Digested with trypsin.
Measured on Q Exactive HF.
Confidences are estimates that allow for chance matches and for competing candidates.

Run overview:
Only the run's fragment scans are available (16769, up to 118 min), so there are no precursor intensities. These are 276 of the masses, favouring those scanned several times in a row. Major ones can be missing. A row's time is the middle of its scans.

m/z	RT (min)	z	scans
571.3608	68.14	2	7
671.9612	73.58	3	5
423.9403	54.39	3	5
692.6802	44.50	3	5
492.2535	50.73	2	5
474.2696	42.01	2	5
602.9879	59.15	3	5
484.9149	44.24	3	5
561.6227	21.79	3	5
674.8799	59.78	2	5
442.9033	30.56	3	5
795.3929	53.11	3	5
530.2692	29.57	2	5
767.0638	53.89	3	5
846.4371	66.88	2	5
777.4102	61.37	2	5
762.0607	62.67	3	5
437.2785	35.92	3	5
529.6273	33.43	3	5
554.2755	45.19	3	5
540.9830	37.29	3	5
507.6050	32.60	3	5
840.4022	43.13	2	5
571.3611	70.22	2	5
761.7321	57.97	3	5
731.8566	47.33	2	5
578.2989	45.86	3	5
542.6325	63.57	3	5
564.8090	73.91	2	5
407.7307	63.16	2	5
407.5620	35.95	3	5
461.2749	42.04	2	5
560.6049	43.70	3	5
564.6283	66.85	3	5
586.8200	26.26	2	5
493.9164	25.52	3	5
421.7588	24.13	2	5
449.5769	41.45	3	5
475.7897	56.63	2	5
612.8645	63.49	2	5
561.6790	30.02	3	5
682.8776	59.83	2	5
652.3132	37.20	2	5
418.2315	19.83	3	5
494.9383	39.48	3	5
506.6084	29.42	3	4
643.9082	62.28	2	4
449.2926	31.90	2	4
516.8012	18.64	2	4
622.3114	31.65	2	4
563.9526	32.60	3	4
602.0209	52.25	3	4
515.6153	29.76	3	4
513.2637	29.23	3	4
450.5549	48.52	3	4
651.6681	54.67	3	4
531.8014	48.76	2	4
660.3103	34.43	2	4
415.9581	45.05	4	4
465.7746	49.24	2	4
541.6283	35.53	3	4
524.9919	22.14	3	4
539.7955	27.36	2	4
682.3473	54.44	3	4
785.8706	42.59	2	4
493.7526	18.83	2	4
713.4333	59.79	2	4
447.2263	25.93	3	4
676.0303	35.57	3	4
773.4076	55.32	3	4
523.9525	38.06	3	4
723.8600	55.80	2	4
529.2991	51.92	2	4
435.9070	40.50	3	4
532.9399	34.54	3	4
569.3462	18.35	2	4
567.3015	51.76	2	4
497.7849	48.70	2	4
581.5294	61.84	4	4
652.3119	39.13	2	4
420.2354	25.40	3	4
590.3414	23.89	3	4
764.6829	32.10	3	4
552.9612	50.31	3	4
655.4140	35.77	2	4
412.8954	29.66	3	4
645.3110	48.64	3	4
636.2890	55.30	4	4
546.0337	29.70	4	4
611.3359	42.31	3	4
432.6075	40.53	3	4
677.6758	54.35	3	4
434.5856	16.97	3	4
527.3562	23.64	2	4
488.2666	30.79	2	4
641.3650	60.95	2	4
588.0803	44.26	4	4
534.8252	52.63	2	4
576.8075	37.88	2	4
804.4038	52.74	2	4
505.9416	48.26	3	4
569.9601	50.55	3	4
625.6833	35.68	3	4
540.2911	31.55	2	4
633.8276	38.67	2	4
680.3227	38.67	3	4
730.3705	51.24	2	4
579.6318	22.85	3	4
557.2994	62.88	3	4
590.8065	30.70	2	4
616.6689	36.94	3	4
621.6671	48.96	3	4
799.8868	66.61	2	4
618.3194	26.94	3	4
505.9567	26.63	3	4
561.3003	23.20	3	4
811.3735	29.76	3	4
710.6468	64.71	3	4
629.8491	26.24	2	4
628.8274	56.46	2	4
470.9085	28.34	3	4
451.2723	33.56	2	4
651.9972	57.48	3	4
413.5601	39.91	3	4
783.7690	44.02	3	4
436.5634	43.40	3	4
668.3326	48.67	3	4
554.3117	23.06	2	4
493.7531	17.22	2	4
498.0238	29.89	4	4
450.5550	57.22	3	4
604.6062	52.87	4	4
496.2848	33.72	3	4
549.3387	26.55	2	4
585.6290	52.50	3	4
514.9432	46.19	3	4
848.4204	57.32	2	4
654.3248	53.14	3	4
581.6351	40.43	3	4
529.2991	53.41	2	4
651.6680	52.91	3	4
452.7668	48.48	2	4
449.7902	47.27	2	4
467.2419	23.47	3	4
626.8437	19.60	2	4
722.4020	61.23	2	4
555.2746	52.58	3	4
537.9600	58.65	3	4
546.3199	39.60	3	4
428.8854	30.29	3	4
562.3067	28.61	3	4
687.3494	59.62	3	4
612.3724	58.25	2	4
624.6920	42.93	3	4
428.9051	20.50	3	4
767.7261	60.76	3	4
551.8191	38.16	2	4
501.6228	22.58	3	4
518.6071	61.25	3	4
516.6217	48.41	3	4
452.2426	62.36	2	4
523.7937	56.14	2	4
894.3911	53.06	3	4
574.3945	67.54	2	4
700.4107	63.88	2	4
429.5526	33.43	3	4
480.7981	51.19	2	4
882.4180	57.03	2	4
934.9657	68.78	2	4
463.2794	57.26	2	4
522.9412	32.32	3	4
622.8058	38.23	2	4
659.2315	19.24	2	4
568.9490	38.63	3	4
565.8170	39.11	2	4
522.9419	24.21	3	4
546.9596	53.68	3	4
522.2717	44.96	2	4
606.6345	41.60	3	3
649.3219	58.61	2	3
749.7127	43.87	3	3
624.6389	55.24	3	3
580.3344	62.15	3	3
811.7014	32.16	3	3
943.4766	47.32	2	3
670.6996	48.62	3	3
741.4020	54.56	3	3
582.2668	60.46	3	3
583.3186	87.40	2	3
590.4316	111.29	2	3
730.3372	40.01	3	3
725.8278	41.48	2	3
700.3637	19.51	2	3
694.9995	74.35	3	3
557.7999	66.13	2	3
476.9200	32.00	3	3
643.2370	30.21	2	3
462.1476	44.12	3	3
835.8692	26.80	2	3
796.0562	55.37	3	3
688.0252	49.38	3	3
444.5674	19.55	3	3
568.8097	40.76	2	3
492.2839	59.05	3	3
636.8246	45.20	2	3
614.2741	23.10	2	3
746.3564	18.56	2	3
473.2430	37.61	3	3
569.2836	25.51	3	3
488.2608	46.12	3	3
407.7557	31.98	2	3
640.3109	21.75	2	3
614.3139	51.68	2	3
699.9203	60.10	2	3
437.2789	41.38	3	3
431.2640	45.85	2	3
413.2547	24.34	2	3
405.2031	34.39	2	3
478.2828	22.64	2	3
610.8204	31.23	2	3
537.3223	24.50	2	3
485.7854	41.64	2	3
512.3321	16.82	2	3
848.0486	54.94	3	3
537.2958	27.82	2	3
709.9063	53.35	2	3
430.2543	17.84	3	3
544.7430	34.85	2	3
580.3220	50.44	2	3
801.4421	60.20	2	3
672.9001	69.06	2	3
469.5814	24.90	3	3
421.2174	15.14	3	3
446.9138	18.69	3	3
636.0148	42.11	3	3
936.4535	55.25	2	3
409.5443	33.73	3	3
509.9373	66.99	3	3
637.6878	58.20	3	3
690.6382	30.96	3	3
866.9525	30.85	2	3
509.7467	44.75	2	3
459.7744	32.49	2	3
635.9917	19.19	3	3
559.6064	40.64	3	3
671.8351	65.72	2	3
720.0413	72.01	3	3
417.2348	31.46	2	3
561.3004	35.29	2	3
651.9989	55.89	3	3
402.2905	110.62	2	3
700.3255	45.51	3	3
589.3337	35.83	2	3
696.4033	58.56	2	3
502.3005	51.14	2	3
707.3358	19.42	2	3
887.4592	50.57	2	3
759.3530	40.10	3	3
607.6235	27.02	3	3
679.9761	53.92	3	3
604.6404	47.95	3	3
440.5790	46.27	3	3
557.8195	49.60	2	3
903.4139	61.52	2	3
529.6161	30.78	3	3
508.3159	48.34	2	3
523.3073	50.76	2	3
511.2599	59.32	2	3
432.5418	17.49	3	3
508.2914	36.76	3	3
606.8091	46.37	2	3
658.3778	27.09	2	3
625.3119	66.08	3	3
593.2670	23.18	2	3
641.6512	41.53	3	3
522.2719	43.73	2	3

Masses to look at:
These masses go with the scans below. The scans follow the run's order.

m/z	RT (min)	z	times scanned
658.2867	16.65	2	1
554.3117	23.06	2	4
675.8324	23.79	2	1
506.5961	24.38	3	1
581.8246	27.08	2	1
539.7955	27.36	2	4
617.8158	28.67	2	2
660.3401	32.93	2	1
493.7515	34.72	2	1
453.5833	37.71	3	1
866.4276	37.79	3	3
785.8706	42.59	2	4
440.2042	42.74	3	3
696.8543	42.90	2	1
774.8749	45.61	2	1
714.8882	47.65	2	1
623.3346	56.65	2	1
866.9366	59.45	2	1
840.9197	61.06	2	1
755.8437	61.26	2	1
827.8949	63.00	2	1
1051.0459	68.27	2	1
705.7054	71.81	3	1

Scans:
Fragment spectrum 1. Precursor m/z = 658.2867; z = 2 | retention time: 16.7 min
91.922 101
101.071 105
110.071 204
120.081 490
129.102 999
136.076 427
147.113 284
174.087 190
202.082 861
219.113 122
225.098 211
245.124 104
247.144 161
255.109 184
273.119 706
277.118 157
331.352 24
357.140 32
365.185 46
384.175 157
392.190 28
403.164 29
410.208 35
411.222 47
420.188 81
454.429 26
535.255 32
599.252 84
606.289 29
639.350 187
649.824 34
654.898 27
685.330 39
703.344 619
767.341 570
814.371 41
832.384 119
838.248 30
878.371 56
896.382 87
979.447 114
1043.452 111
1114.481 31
Best candidate: NSAFEPSSMM(ox)AK (0.95) / NSAFEPSSM(ox)MAK (0.05)
Positional isomers that this scan does not fully resolve.
Explained peaks, taking the likeliest candidate: 147.11 [y1], 365.19 [y3], 767.34 [y7], 384.18 [y7(2+)], 896.38 [y8], 1043.45 [y9], 1114.48 [y10], 202.08 [b2], 273.12 [b3], 420.19 [b4], 129.10 [y1-H2O], 606.29 [y6-CH4SO], 703.34 [y7-CH4SO], 832.38 [y8-CH4SO], 878.37 [y8-H2O], 255.11 [b3-H2O], 403.16 [b4-NH3], 174.09 [a2], 245.12 [a3], 392.19 [a4], 219.11 [int AF], 277.12 [int FE], 120.08 [F immonium]

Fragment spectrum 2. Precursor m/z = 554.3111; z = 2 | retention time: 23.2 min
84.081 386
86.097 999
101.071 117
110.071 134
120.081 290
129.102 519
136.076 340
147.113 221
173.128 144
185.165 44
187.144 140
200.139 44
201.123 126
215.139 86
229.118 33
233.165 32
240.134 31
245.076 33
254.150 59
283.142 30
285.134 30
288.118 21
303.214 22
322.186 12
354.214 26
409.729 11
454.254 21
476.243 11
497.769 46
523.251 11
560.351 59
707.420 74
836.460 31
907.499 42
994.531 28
Best candidate: LSAEFGSLRK (0.99)
Explained peaks: 147.11 [y1], 303.21 [y2], 560.35 [y5], 707.42 [y6], 354.21 [y6(2+)], 836.46 [y7], 907.50 [y8], 454.25 [y8(2+)], 994.53 [y9], 497.77 [y9(2+)], 201.12 [b2], 129.10 [y1-H2O], 409.73 [y7-H2O(2+)], 254.15 [b3-H2O], 173.13 [a2], 288.12 [int SAE], 84.08 [K-NH3 immonium], 86.10 [L/I immonium], 120.08 [F immonium]

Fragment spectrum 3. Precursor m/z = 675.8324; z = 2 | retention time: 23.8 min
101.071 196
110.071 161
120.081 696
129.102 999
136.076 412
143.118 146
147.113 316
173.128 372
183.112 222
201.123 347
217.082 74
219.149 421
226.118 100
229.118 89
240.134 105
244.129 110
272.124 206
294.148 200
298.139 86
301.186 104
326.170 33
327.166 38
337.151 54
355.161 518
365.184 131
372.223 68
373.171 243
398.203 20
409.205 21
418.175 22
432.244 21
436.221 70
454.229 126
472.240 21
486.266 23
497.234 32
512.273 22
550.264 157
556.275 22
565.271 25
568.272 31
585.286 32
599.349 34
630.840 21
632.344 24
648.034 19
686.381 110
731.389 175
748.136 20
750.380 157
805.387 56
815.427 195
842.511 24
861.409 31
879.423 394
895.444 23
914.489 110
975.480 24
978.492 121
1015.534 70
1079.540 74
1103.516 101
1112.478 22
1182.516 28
Best candidate: GDVTVESINAAM(ox)K (0.99)
Explained peaks: 147.11 [y1], 294.15 [y2], 365.18 [y3], 436.22 [y4], 550.26 [y5], 750.38 [y7], 879.42 [y8], 978.49 [y9], 1079.54 [y10], 272.12 [b3], 373.17 [b4], 472.24 [b5], 129.10 [y1-H2O], 301.19 [y3-CH4SO], 372.22 [y4-CH4SO], 486.27 [y5-CH4SO], 599.35 [y6-CH4SO], 686.38 [y7-CH4SO], 815.43 [y8-CH4SO], 861.41 [y8-H2O], 914.49 [y9-CH4SO], 1015.53 [y10-CH4SO], 355.16 [b4-H2O], 454.23 [b5-H2O], 244.13 [a3]

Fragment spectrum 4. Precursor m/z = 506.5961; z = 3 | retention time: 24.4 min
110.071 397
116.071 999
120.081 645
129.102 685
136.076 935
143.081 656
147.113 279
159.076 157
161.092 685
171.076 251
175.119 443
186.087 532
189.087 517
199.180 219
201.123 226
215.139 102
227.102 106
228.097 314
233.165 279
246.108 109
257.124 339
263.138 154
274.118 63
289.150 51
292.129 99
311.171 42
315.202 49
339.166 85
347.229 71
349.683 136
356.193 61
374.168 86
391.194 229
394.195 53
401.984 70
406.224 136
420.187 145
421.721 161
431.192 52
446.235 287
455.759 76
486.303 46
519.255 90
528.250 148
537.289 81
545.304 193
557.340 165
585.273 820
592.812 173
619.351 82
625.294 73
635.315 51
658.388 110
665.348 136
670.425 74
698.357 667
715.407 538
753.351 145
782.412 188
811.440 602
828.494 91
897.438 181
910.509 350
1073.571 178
Best candidate: STGAQYVILGHSER (0.99)
Explained peaks: 175.12 [y1], 391.19 [y3], 528.25 [y4], 585.27 [y5], 698.36 [y6], 349.68 [y6(2+)], 811.44 [y7], 406.22 [y7(2+)], 910.51 [y8], 455.76 [y8(2+)], 1073.57 [y9], 537.29 [y9(2+)], 665.35 [y12(2+)], 189.09 [b2], 246.11 [b3], 374.17 [y3-NH3], 171.08 [b2-H2O], 228.10 [b3-H2O], 161.09 [a2], 159.08 [int TG], 257.12 [int GAQ], 263.14 [int YV], 292.13 [int QY], 420.19 [int GAQY], 110.07 [H immonium], 136.08 [Y immonium]

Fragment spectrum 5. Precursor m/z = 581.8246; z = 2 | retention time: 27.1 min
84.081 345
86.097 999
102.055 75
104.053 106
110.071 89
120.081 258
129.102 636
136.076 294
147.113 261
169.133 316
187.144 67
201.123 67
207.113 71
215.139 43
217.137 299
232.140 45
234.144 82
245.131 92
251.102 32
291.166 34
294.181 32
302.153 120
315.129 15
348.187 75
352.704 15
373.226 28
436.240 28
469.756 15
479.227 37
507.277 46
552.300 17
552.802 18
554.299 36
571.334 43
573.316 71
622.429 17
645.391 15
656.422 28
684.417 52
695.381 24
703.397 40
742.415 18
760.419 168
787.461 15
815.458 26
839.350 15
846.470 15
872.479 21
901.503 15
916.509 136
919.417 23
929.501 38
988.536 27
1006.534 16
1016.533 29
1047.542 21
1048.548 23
Best candidate: RPFVAIMGGSK (0.99)
Explained peaks: 147.11 [y1], 234.14 [y2], 291.17 [y3], 348.19 [y4], 479.23 [y5], 1006.53 [y10], 571.33 [b5], 684.42 [b6], 815.46 [b7], 872.48 [b8], 929.50 [b9], 1016.53 [b10], 129.10 [y1-H2O], 988.54 [y10-H2O], 656.42 [a6], 787.46 [a7], 901.50 [a9], 302.15 [int IMG], 84.08 [K-NH3 immonium], 86.10 [L/I immonium], 104.05 [M immonium], 120.08 [F immonium]

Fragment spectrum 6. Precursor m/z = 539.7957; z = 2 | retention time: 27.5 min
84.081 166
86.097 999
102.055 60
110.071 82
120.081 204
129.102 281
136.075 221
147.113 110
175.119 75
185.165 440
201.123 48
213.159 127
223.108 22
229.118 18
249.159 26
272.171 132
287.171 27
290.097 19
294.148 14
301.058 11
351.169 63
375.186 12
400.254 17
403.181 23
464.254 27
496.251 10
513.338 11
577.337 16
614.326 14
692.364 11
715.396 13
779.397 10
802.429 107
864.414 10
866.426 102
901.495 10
Best candidate: LVSSDIIGM(ox)K (0.99)
Explained peaks: 147.11 [y1], 294.15 [y2], 351.17 [y3], 464.25 [y4], 577.34 [y5], 692.36 [y6], 779.40 [y7], 866.43 [y8], 213.16 [b2], 129.10 [y1-H2O], 287.17 [y3-CH4SO], 400.25 [y4-CH4SO], 513.34 [y5-CH4SO], 715.40 [y7-CH4SO], 802.43 [y8-CH4SO], 901.50 [y9-CH4SO], 185.17 [a2], 201.12 [int DI-CO], 229.12 [int DI], 290.10 [int SSD], 403.18 [int SSDI], 84.08 [K-NH3 immonium], 86.10 [L/I immonium]

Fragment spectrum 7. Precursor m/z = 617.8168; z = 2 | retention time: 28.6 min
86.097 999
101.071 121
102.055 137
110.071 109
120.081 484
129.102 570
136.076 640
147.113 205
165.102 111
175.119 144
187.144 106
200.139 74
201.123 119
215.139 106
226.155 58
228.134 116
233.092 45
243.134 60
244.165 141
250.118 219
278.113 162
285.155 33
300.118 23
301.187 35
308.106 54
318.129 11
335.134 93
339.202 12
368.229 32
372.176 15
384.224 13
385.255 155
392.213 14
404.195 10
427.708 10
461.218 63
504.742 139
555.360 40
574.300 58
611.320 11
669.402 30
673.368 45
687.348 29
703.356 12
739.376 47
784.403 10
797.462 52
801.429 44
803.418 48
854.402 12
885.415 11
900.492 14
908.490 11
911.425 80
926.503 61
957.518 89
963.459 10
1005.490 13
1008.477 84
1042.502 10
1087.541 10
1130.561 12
Best candidate: NYGVQVIGC(cam)PK (0.99)
Explained peaks: 147.11 [y1], 244.17 [y2], 404.20 [y3], 461.22 [y4], 574.30 [y5], 673.37 [y6], 801.43 [y7], 900.49 [y8], 957.52 [y9], 278.11 [b2], 335.13 [b3], 129.10 [y1-H2O], 226.16 [y2-H2O], 784.40 [y7-NH3], 250.12 [a2], 200.14 [int VQ-CO], 228.13 [int VQ], 285.16 [int GVQ], 384.22 [int GVQV], 86.10 [L/I immonium], 101.07 [Q immonium], 136.08 [Y immonium]

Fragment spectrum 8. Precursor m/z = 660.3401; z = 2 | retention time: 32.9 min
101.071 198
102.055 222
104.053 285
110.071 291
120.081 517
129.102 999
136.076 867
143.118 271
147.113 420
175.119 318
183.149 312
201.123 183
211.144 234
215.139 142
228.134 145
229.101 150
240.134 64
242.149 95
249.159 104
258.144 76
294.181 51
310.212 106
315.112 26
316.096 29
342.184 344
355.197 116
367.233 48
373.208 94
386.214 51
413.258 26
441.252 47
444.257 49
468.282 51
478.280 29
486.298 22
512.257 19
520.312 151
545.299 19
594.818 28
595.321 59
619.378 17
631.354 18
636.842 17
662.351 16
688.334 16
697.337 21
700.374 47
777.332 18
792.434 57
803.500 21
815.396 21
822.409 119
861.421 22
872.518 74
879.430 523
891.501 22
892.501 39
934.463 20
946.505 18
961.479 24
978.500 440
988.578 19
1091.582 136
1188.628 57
Best candidate: MPIVGYNTPATR (0.99)
Explained peaks: 175.12 [y1], 444.26 [y4], 545.30 [y5], 822.41 [y7], 879.43 [y8], 978.50 [y9], 1091.58 [y10], 1188.63 [y11], 594.82 [y11(2+)], 229.10 [b2], 342.18 [b3], 441.25 [b4], 861.42 [y8-H2O], 961.48 [y9-NH3], 413.26 [a4], 310.21 [int PIV], 367.23 [int PIVG], 104.05 [M immonium], 136.08 [Y immonium]

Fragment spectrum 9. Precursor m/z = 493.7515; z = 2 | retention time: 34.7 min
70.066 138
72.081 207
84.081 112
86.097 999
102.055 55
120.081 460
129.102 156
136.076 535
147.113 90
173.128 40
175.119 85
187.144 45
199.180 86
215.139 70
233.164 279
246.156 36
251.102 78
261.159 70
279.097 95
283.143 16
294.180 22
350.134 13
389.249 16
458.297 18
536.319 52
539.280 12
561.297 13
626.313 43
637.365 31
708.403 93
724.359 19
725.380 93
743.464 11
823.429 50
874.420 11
Best candidate: YDATFTLR (0.99)
Explained peaks: 175.12 [y1], 389.25 [y3], 536.32 [y4], 637.37 [y5], 708.40 [y6], 823.43 [y7], 279.10 [b2], 350.13 [b3], 251.10 [a2], 187.14 [int TL-CO], 215.14 [int TL], 86.10 [L/I immonium], 120.08 [F immonium], 136.08 [Y immonium]

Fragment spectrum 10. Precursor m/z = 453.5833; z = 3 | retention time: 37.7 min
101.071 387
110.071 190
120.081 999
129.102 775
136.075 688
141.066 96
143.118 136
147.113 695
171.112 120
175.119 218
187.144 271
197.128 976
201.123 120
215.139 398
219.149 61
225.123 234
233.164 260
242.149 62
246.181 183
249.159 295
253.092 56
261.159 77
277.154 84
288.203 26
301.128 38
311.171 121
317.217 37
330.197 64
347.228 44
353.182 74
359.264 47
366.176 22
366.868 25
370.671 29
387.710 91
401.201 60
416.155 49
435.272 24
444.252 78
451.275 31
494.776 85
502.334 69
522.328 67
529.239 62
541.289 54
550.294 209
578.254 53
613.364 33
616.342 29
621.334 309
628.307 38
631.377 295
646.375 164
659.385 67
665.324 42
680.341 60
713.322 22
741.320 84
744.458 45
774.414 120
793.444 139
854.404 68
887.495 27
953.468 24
Best candidate: ELQTLDHYLVK (0.99)
Explained peaks: 147.11 [y1], 246.18 [y2], 359.26 [y3], 522.33 [y4], 659.39 [y5], 330.20 [y5(2+)], 774.41 [y6], 387.71 [y6(2+)], 887.50 [y7], 444.25 [y7(2+)], 494.78 [y8(2+)], 129.10 [y1-H2O], 550.29 [y9-NH3(2+)], 225.12 [b2-H2O], 353.18 [b3-H2O], 215.14 [a2], 366.18 [int LDH], 416.16 [int DHY], 529.24 [int LDHY], 101.07 [Q immonium], 110.07 [H immonium], 136.08 [Y immonium]

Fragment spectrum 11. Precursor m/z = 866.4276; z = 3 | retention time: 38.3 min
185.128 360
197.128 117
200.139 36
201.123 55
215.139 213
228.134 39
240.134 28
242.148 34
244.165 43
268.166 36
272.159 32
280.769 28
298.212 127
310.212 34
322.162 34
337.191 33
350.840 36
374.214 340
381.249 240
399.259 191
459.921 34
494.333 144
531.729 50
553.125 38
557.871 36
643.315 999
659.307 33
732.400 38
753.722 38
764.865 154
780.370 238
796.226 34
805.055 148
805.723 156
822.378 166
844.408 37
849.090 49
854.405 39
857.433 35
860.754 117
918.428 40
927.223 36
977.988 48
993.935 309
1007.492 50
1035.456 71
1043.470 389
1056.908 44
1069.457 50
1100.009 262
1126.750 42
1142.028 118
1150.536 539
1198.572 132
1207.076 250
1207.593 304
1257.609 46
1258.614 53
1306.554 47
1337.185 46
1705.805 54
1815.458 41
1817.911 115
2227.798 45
Best candidate: AILTLVNNDDRDSYNLHPGDAQR (0.99)
Explained peaks: 374.21 [y3], 643.32 [y6], 322.16 [y6(2+)], 780.37 [y7], 1007.49 [y9], 764.87 [y13(2+)], 822.38 [y14(2+)], 993.94 [y17(2+)], 1043.47 [y18(2+)], 1100.01 [y19(2+)], 1150.54 [y20(2+)], 1207.08 [y21(2+)], 805.06 [y21(3+)], 185.13 [b2], 298.21 [b3], 399.26 [b4], 1817.91 [b16], 977.99 [b17(2+)], 1142.03 [y20-NH3(2+)], 1198.57 [y21-NH3(2+)], 381.25 [b4-H2O], 494.33 [b5-H2O], 860.75 [parent-NH3(3+)], 197.13 [int LT-H2O], 200.14 [int NL-CO], 215.14 [int LT], 228.13 [int NL]

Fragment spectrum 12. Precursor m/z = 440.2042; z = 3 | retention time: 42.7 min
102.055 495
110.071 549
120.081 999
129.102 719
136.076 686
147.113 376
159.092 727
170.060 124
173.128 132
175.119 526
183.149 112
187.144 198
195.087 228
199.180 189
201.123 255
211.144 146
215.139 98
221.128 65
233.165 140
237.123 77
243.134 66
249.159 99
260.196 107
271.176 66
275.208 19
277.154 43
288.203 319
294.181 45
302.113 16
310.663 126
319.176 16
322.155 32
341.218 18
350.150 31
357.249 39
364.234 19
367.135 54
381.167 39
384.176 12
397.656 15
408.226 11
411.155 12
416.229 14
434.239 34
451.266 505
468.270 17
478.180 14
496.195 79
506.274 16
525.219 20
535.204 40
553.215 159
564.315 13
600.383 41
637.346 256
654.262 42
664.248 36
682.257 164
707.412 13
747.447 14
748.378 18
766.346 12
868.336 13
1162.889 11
Best candidate: HGWDGEWYLR (0.99)
Explained peaks: 175.12 [y1], 288.20 [y2], 451.27 [y3], 637.35 [y4], 319.18 [y4(2+)], 195.09 [b2], 381.17 [b3], 496.20 [b4], 553.22 [b5], 682.26 [b6], 868.34 [b7], 271.18 [y2-NH3], 434.24 [y3-NH3], 310.66 [y4-NH3(2+)], 748.38 [y5-H2O], 478.18 [b4-H2O], 535.20 [b5-H2O], 664.25 [b6-H2O], 525.22 [a5], 654.26 [a6], 249.16 [int YL-CO], 277.15 [int YL], 302.11 [int WD], 322.16 [int WY-CO], 350.15 [int WY], 102.06 [E immonium], 110.07 [H immonium], 136.08 [Y immonium], 159.09 [W immonium]

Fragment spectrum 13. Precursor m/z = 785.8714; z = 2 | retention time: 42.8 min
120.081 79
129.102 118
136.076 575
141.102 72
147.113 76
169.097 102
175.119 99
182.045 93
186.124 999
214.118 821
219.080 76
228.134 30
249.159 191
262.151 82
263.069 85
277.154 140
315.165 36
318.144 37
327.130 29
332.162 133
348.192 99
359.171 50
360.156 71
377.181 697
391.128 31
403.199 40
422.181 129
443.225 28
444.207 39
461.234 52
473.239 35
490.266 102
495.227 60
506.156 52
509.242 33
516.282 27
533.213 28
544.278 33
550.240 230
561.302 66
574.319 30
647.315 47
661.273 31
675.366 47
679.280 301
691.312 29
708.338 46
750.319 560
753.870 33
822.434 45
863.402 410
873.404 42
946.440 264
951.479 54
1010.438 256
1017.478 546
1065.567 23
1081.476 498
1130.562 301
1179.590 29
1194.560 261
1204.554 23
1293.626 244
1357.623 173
Best candidate: unidentified

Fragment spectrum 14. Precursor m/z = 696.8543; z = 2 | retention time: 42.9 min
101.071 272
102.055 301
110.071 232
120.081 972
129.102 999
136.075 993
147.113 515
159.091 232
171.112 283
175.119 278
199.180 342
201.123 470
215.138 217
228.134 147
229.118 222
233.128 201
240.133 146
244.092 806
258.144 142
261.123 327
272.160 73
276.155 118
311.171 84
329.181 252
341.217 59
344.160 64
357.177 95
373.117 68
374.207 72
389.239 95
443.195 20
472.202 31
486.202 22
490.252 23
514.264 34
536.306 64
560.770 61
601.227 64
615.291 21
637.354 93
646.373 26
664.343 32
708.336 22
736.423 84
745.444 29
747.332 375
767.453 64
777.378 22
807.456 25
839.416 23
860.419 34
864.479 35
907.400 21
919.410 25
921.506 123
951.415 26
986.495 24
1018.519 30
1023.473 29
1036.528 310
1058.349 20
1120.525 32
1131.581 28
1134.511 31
Best candidate: AGDIDGGAVTFIEK (0.99)
Explained peaks: 147.11 [y1], 276.16 [y2], 389.24 [y3], 536.31 [y4], 637.35 [y5], 736.42 [y6], 807.46 [y7], 864.48 [y8], 921.51 [y9], 1036.53 [y10], 244.09 [b3], 357.18 [b4], 472.20 [b5], 129.10 [y1-H2O], 258.14 [y2-H2O], 1018.52 [y10-H2O], 101.07 [a2], 329.18 [a4], 228.13 [int GAV], 272.16 [int AVT], 102.06 [E immonium], 120.08 [F immonium]

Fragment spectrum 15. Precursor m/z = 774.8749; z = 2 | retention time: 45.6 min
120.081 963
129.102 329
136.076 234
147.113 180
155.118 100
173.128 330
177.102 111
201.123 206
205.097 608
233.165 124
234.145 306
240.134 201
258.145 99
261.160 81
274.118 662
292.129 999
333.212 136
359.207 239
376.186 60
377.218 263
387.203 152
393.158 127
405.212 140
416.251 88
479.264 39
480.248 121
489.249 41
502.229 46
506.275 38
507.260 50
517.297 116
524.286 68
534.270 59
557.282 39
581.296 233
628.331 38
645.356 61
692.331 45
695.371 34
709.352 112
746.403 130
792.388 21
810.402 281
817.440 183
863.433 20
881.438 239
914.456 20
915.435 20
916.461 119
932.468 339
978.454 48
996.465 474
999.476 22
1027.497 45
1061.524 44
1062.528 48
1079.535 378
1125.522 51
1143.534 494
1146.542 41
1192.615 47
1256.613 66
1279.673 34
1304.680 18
Best candidate: unknown

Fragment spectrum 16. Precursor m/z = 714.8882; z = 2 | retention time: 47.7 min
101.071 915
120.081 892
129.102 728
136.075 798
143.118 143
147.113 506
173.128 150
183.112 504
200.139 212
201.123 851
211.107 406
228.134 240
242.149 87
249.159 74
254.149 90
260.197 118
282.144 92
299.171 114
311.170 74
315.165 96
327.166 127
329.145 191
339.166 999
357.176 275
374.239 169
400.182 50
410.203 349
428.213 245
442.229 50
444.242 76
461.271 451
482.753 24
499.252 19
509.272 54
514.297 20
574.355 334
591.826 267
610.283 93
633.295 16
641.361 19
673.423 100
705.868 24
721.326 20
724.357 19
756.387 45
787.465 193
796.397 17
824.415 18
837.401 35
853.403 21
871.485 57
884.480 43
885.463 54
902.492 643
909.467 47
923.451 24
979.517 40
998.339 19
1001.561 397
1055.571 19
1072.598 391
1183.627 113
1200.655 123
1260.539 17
Best candidate: EVQAVDNVLSNIK (0.99)
Explained peaks: 147.11 [y1], 260.20 [y2], 374.24 [y3], 461.27 [y4], 574.36 [y5], 673.42 [y6], 787.47 [y7], 902.49 [y8], 1001.56 [y9], 1072.60 [y10], 1200.66 [y11], 357.18 [b3], 428.21 [b4], 129.10 [y1-H2O], 444.24 [y4-NH3], 884.48 [y8-H2O], 885.46 [y8-NH3], 1055.57 [y10-NH3], 1183.63 [y11-NH3], 591.83 [y11-H2O(2+)], 641.36 [y12-H2O(2+)], 211.11 [b2-H2O], 339.17 [b3-H2O], 410.20 [b4-H2O], 509.27 [b5-H2O], 837.40 [b8-H2O], 201.12 [a2], 200.14 [int VQ-CO], 228.13 [int VQ], 299.17 [int VQA], 315.17 [int LSN], 329.15 [int VDN], 400.18 [int AVDN], 442.23 [int DNVL], 101.07 [Q immonium]

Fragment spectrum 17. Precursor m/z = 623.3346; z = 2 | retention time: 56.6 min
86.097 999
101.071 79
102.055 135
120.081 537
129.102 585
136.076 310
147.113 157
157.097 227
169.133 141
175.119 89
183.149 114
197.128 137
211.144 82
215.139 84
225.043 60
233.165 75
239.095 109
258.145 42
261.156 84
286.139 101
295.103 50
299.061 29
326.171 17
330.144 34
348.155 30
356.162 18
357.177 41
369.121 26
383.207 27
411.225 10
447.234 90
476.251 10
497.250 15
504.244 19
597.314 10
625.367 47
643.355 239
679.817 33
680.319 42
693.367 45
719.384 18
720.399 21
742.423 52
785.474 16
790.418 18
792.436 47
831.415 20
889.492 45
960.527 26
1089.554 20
Best candidate: GVEAFVPVWNK (0.99)
Explained peaks: 147.11 [y1], 261.16 [y2], 447.23 [y3], 643.36 [y5], 742.42 [y6], 889.49 [y7], 960.53 [y8], 157.10 [b2], 286.14 [b3], 357.18 [b4], 504.24 [b5], 129.10 [a2], 258.15 [a3], 476.25 [a5], 169.13 [int VP-CO], 197.13 [int VP], 330.14 [int EAF-H2O], 348.16 [int EAF], 383.21 [int PVW], 497.25 [int PVWN], 102.06 [E immonium], 120.08 [F immonium]

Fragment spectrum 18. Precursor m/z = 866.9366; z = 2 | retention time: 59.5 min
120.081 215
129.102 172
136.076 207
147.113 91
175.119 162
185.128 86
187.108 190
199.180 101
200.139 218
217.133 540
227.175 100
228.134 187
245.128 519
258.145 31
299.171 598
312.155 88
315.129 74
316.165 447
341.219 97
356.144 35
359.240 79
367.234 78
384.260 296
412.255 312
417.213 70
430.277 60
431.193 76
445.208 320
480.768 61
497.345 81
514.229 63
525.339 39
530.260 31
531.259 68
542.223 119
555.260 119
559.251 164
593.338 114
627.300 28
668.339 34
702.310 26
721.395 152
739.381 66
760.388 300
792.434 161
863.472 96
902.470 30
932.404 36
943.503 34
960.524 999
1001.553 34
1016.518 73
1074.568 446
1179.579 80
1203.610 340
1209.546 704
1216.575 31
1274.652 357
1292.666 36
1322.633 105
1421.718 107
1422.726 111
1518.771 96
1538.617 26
Best candidate: no confident match

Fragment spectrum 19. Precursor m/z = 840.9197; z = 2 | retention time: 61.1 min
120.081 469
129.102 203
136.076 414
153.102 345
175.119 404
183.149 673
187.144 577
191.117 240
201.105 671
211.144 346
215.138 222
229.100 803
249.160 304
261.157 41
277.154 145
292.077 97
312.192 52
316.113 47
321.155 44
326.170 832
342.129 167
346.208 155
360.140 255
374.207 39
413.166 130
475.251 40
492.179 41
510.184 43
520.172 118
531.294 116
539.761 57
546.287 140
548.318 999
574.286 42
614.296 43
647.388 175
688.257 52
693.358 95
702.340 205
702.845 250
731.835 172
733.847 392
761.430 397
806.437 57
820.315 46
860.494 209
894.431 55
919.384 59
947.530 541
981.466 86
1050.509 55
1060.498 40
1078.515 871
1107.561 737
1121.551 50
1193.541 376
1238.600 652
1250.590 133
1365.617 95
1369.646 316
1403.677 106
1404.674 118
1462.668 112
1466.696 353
Best candidate: TLPMMC(cam)SVNVPLYR (0.99)
Explained peaks: 175.12 [y1], 548.32 [y4], 647.39 [y5], 761.43 [y6], 860.49 [y7], 947.53 [y8], 1107.56 [y9], 1238.60 [y10], 1369.65 [y11], 1466.70 [y12], 733.85 [y12(2+)], 215.14 [b2], 312.19 [b3], 321.16 [y2-NH3], 531.29 [y4-NH3], 187.14 [a2], 183.15 [int LP-CO], 201.11 [int PM-CO], 211.14 [int LP], 229.10 [int PM], 249.16 [int LY-CO], 277.15 [int LY], 292.08 [int MC(cam)], 360.14 [int PMM], 374.21 [int PLY], 520.17 [int PMMC(cam)], 136.08 [Y immonium]

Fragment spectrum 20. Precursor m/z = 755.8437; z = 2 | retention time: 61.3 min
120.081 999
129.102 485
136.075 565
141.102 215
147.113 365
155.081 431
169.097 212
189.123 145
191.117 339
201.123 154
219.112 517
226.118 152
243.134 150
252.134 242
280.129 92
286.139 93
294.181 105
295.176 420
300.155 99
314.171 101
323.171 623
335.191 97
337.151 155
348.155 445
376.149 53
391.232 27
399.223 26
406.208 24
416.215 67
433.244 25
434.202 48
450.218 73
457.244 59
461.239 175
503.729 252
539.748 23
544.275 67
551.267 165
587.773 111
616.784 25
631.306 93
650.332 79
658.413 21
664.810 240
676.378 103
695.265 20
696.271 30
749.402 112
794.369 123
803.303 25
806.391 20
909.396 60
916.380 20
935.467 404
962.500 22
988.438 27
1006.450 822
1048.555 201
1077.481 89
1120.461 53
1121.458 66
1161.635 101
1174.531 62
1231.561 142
Best candidate: (pyro)-QAPGPAPDYSSYFK (0.99)
Explained peaks: 147.11 [y1], 294.18 [y2], 457.24 [y3], 544.28 [y4], 631.31 [y5], 794.37 [y6], 909.40 [y7], 1006.45 [y8], 503.73 [y8(2+)], 1077.48 [y9], 1174.53 [y10], 587.77 [y10(2+)], 1231.56 [y11], 664.81 [y12(2+)], 280.13 [b3], 337.15 [b4], 434.20 [b5], 129.10 [y1-H2O], 988.44 [y8-H2O], 155.08 [a2], 252.13 [a3], 406.21 [a5], 141.10 [int AP-CO], 169.10 [int AP], 226.12 [int APG], 323.17 [int APGP], 376.15 [int PDY], 120.08 [F immonium], 136.08 [Y immonium]

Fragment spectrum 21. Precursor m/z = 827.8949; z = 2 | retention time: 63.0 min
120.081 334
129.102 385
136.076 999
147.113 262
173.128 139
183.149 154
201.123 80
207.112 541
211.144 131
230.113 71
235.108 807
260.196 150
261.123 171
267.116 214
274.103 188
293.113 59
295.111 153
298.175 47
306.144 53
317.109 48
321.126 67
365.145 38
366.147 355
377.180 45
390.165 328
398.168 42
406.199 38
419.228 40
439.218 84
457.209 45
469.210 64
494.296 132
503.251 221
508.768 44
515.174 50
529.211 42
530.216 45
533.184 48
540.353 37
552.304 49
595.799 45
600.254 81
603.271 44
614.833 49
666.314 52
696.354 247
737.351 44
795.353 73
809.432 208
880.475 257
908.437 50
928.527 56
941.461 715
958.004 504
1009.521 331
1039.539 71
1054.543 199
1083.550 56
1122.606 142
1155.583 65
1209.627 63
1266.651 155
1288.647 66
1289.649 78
Best candidate: GDTDGSIEALSDSFIK (0.99)
Explained peaks: 147.11 [y1], 260.20 [y2], 494.30 [y4], 696.35 [y6], 809.43 [y7], 880.48 [y8], 1009.52 [y9], 1122.61 [y10], 1209.63 [y11], 1266.65 [y12], 274.10 [b3], 533.18 [b6], 129.10 [y1-H2O], 515.17 [b6-H2O], 120.08 [F immonium]

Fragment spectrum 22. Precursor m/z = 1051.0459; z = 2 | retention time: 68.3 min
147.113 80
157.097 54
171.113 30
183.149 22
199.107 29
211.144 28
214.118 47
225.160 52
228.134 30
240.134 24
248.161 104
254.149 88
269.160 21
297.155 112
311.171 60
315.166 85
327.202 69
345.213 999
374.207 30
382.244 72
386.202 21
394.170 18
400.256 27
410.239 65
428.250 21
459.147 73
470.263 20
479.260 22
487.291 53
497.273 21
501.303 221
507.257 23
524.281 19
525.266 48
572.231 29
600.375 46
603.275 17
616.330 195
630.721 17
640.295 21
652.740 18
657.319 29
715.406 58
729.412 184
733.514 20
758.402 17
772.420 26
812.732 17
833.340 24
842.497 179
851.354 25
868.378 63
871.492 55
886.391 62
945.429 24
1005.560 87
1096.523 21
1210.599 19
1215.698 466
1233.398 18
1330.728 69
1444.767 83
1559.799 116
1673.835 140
Best candidate: GVGTLNDNDPLYIIDGVPTK (0.99)
Explained peaks: 147.11 [y1], 248.16 [y2], 345.21 [y3], 501.30 [y5], 616.33 [y6], 729.41 [y7], 842.50 [y8], 1005.56 [y9], 1215.70 [y11], 1330.73 [y12], 1444.77 [y13], 1559.80 [y14], 1673.84 [y15], 157.10 [b2], 214.12 [b3], 315.17 [b4], 428.25 [b5], 657.32 [b7], 886.39 [b9], 1096.52 [b11], 327.20 [y3-H2O], 297.16 [b4-H2O], 410.24 [b5-H2O], 524.28 [b6-H2O], 525.27 [b6-NH3], 640.30 [b7-NH3], 868.38 [b9-H2O], 400.26 [a5], 171.11 [int PT-CO], 183.15 [int PL-CO], 199.11 [int PT], 211.14 [int PL], 228.13 [int LN], 254.15 [int GVP], 374.21 [int PLY], 386.20 [int GTLN], 459.15 [int NDND], 487.29 [int PLYI], 600.38 [int PLYII], 715.41 [int PLYIID]

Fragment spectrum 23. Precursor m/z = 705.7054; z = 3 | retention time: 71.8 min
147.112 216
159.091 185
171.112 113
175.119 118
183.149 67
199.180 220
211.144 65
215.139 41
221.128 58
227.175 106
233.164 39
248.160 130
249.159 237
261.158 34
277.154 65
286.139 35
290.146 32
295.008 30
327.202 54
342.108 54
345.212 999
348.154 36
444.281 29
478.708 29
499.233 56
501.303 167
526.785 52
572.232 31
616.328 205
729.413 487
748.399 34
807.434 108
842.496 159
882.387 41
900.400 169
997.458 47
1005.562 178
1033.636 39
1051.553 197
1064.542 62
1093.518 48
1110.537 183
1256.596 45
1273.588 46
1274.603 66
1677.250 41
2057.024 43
Best candidate: none found

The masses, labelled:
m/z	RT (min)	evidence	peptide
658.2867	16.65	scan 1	NSAFEPSSMM(ox)AK (site uncertain)
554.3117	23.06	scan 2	LSAEFGSLRK
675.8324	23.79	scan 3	GDVTVESINAAM(ox)K
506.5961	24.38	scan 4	STGAQYVILGHSER
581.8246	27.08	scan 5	RPFVAIMGGSK
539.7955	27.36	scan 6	LVSSDIIGM(ox)K
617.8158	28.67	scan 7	NYGVQVIGC(cam)PK
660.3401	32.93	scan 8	MPIVGYNTPATR
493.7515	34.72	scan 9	YDATFTLR
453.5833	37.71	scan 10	ELQTLDHYLVK
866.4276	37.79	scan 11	AILTLVNNDDRDSYNLHPGDAQR
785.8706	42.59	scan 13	unlabelled
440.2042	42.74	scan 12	HGWDGEWYLR
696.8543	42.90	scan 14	AGDIDGGAVTFIEK
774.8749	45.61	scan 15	unlabelled
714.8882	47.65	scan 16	EVQAVDNVLSNIK
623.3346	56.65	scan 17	GVEAFVPVWNK
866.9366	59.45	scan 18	unlabelled
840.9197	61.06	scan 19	TLPMMC(cam)SVNVPLYR
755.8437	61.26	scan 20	(pyro)-QAPGPAPDYSSYFK
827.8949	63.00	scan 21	GDTDGSIEALSDSFIK
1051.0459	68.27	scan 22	GVGTLNDNDPLYIIDGVPTK
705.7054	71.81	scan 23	unlabelled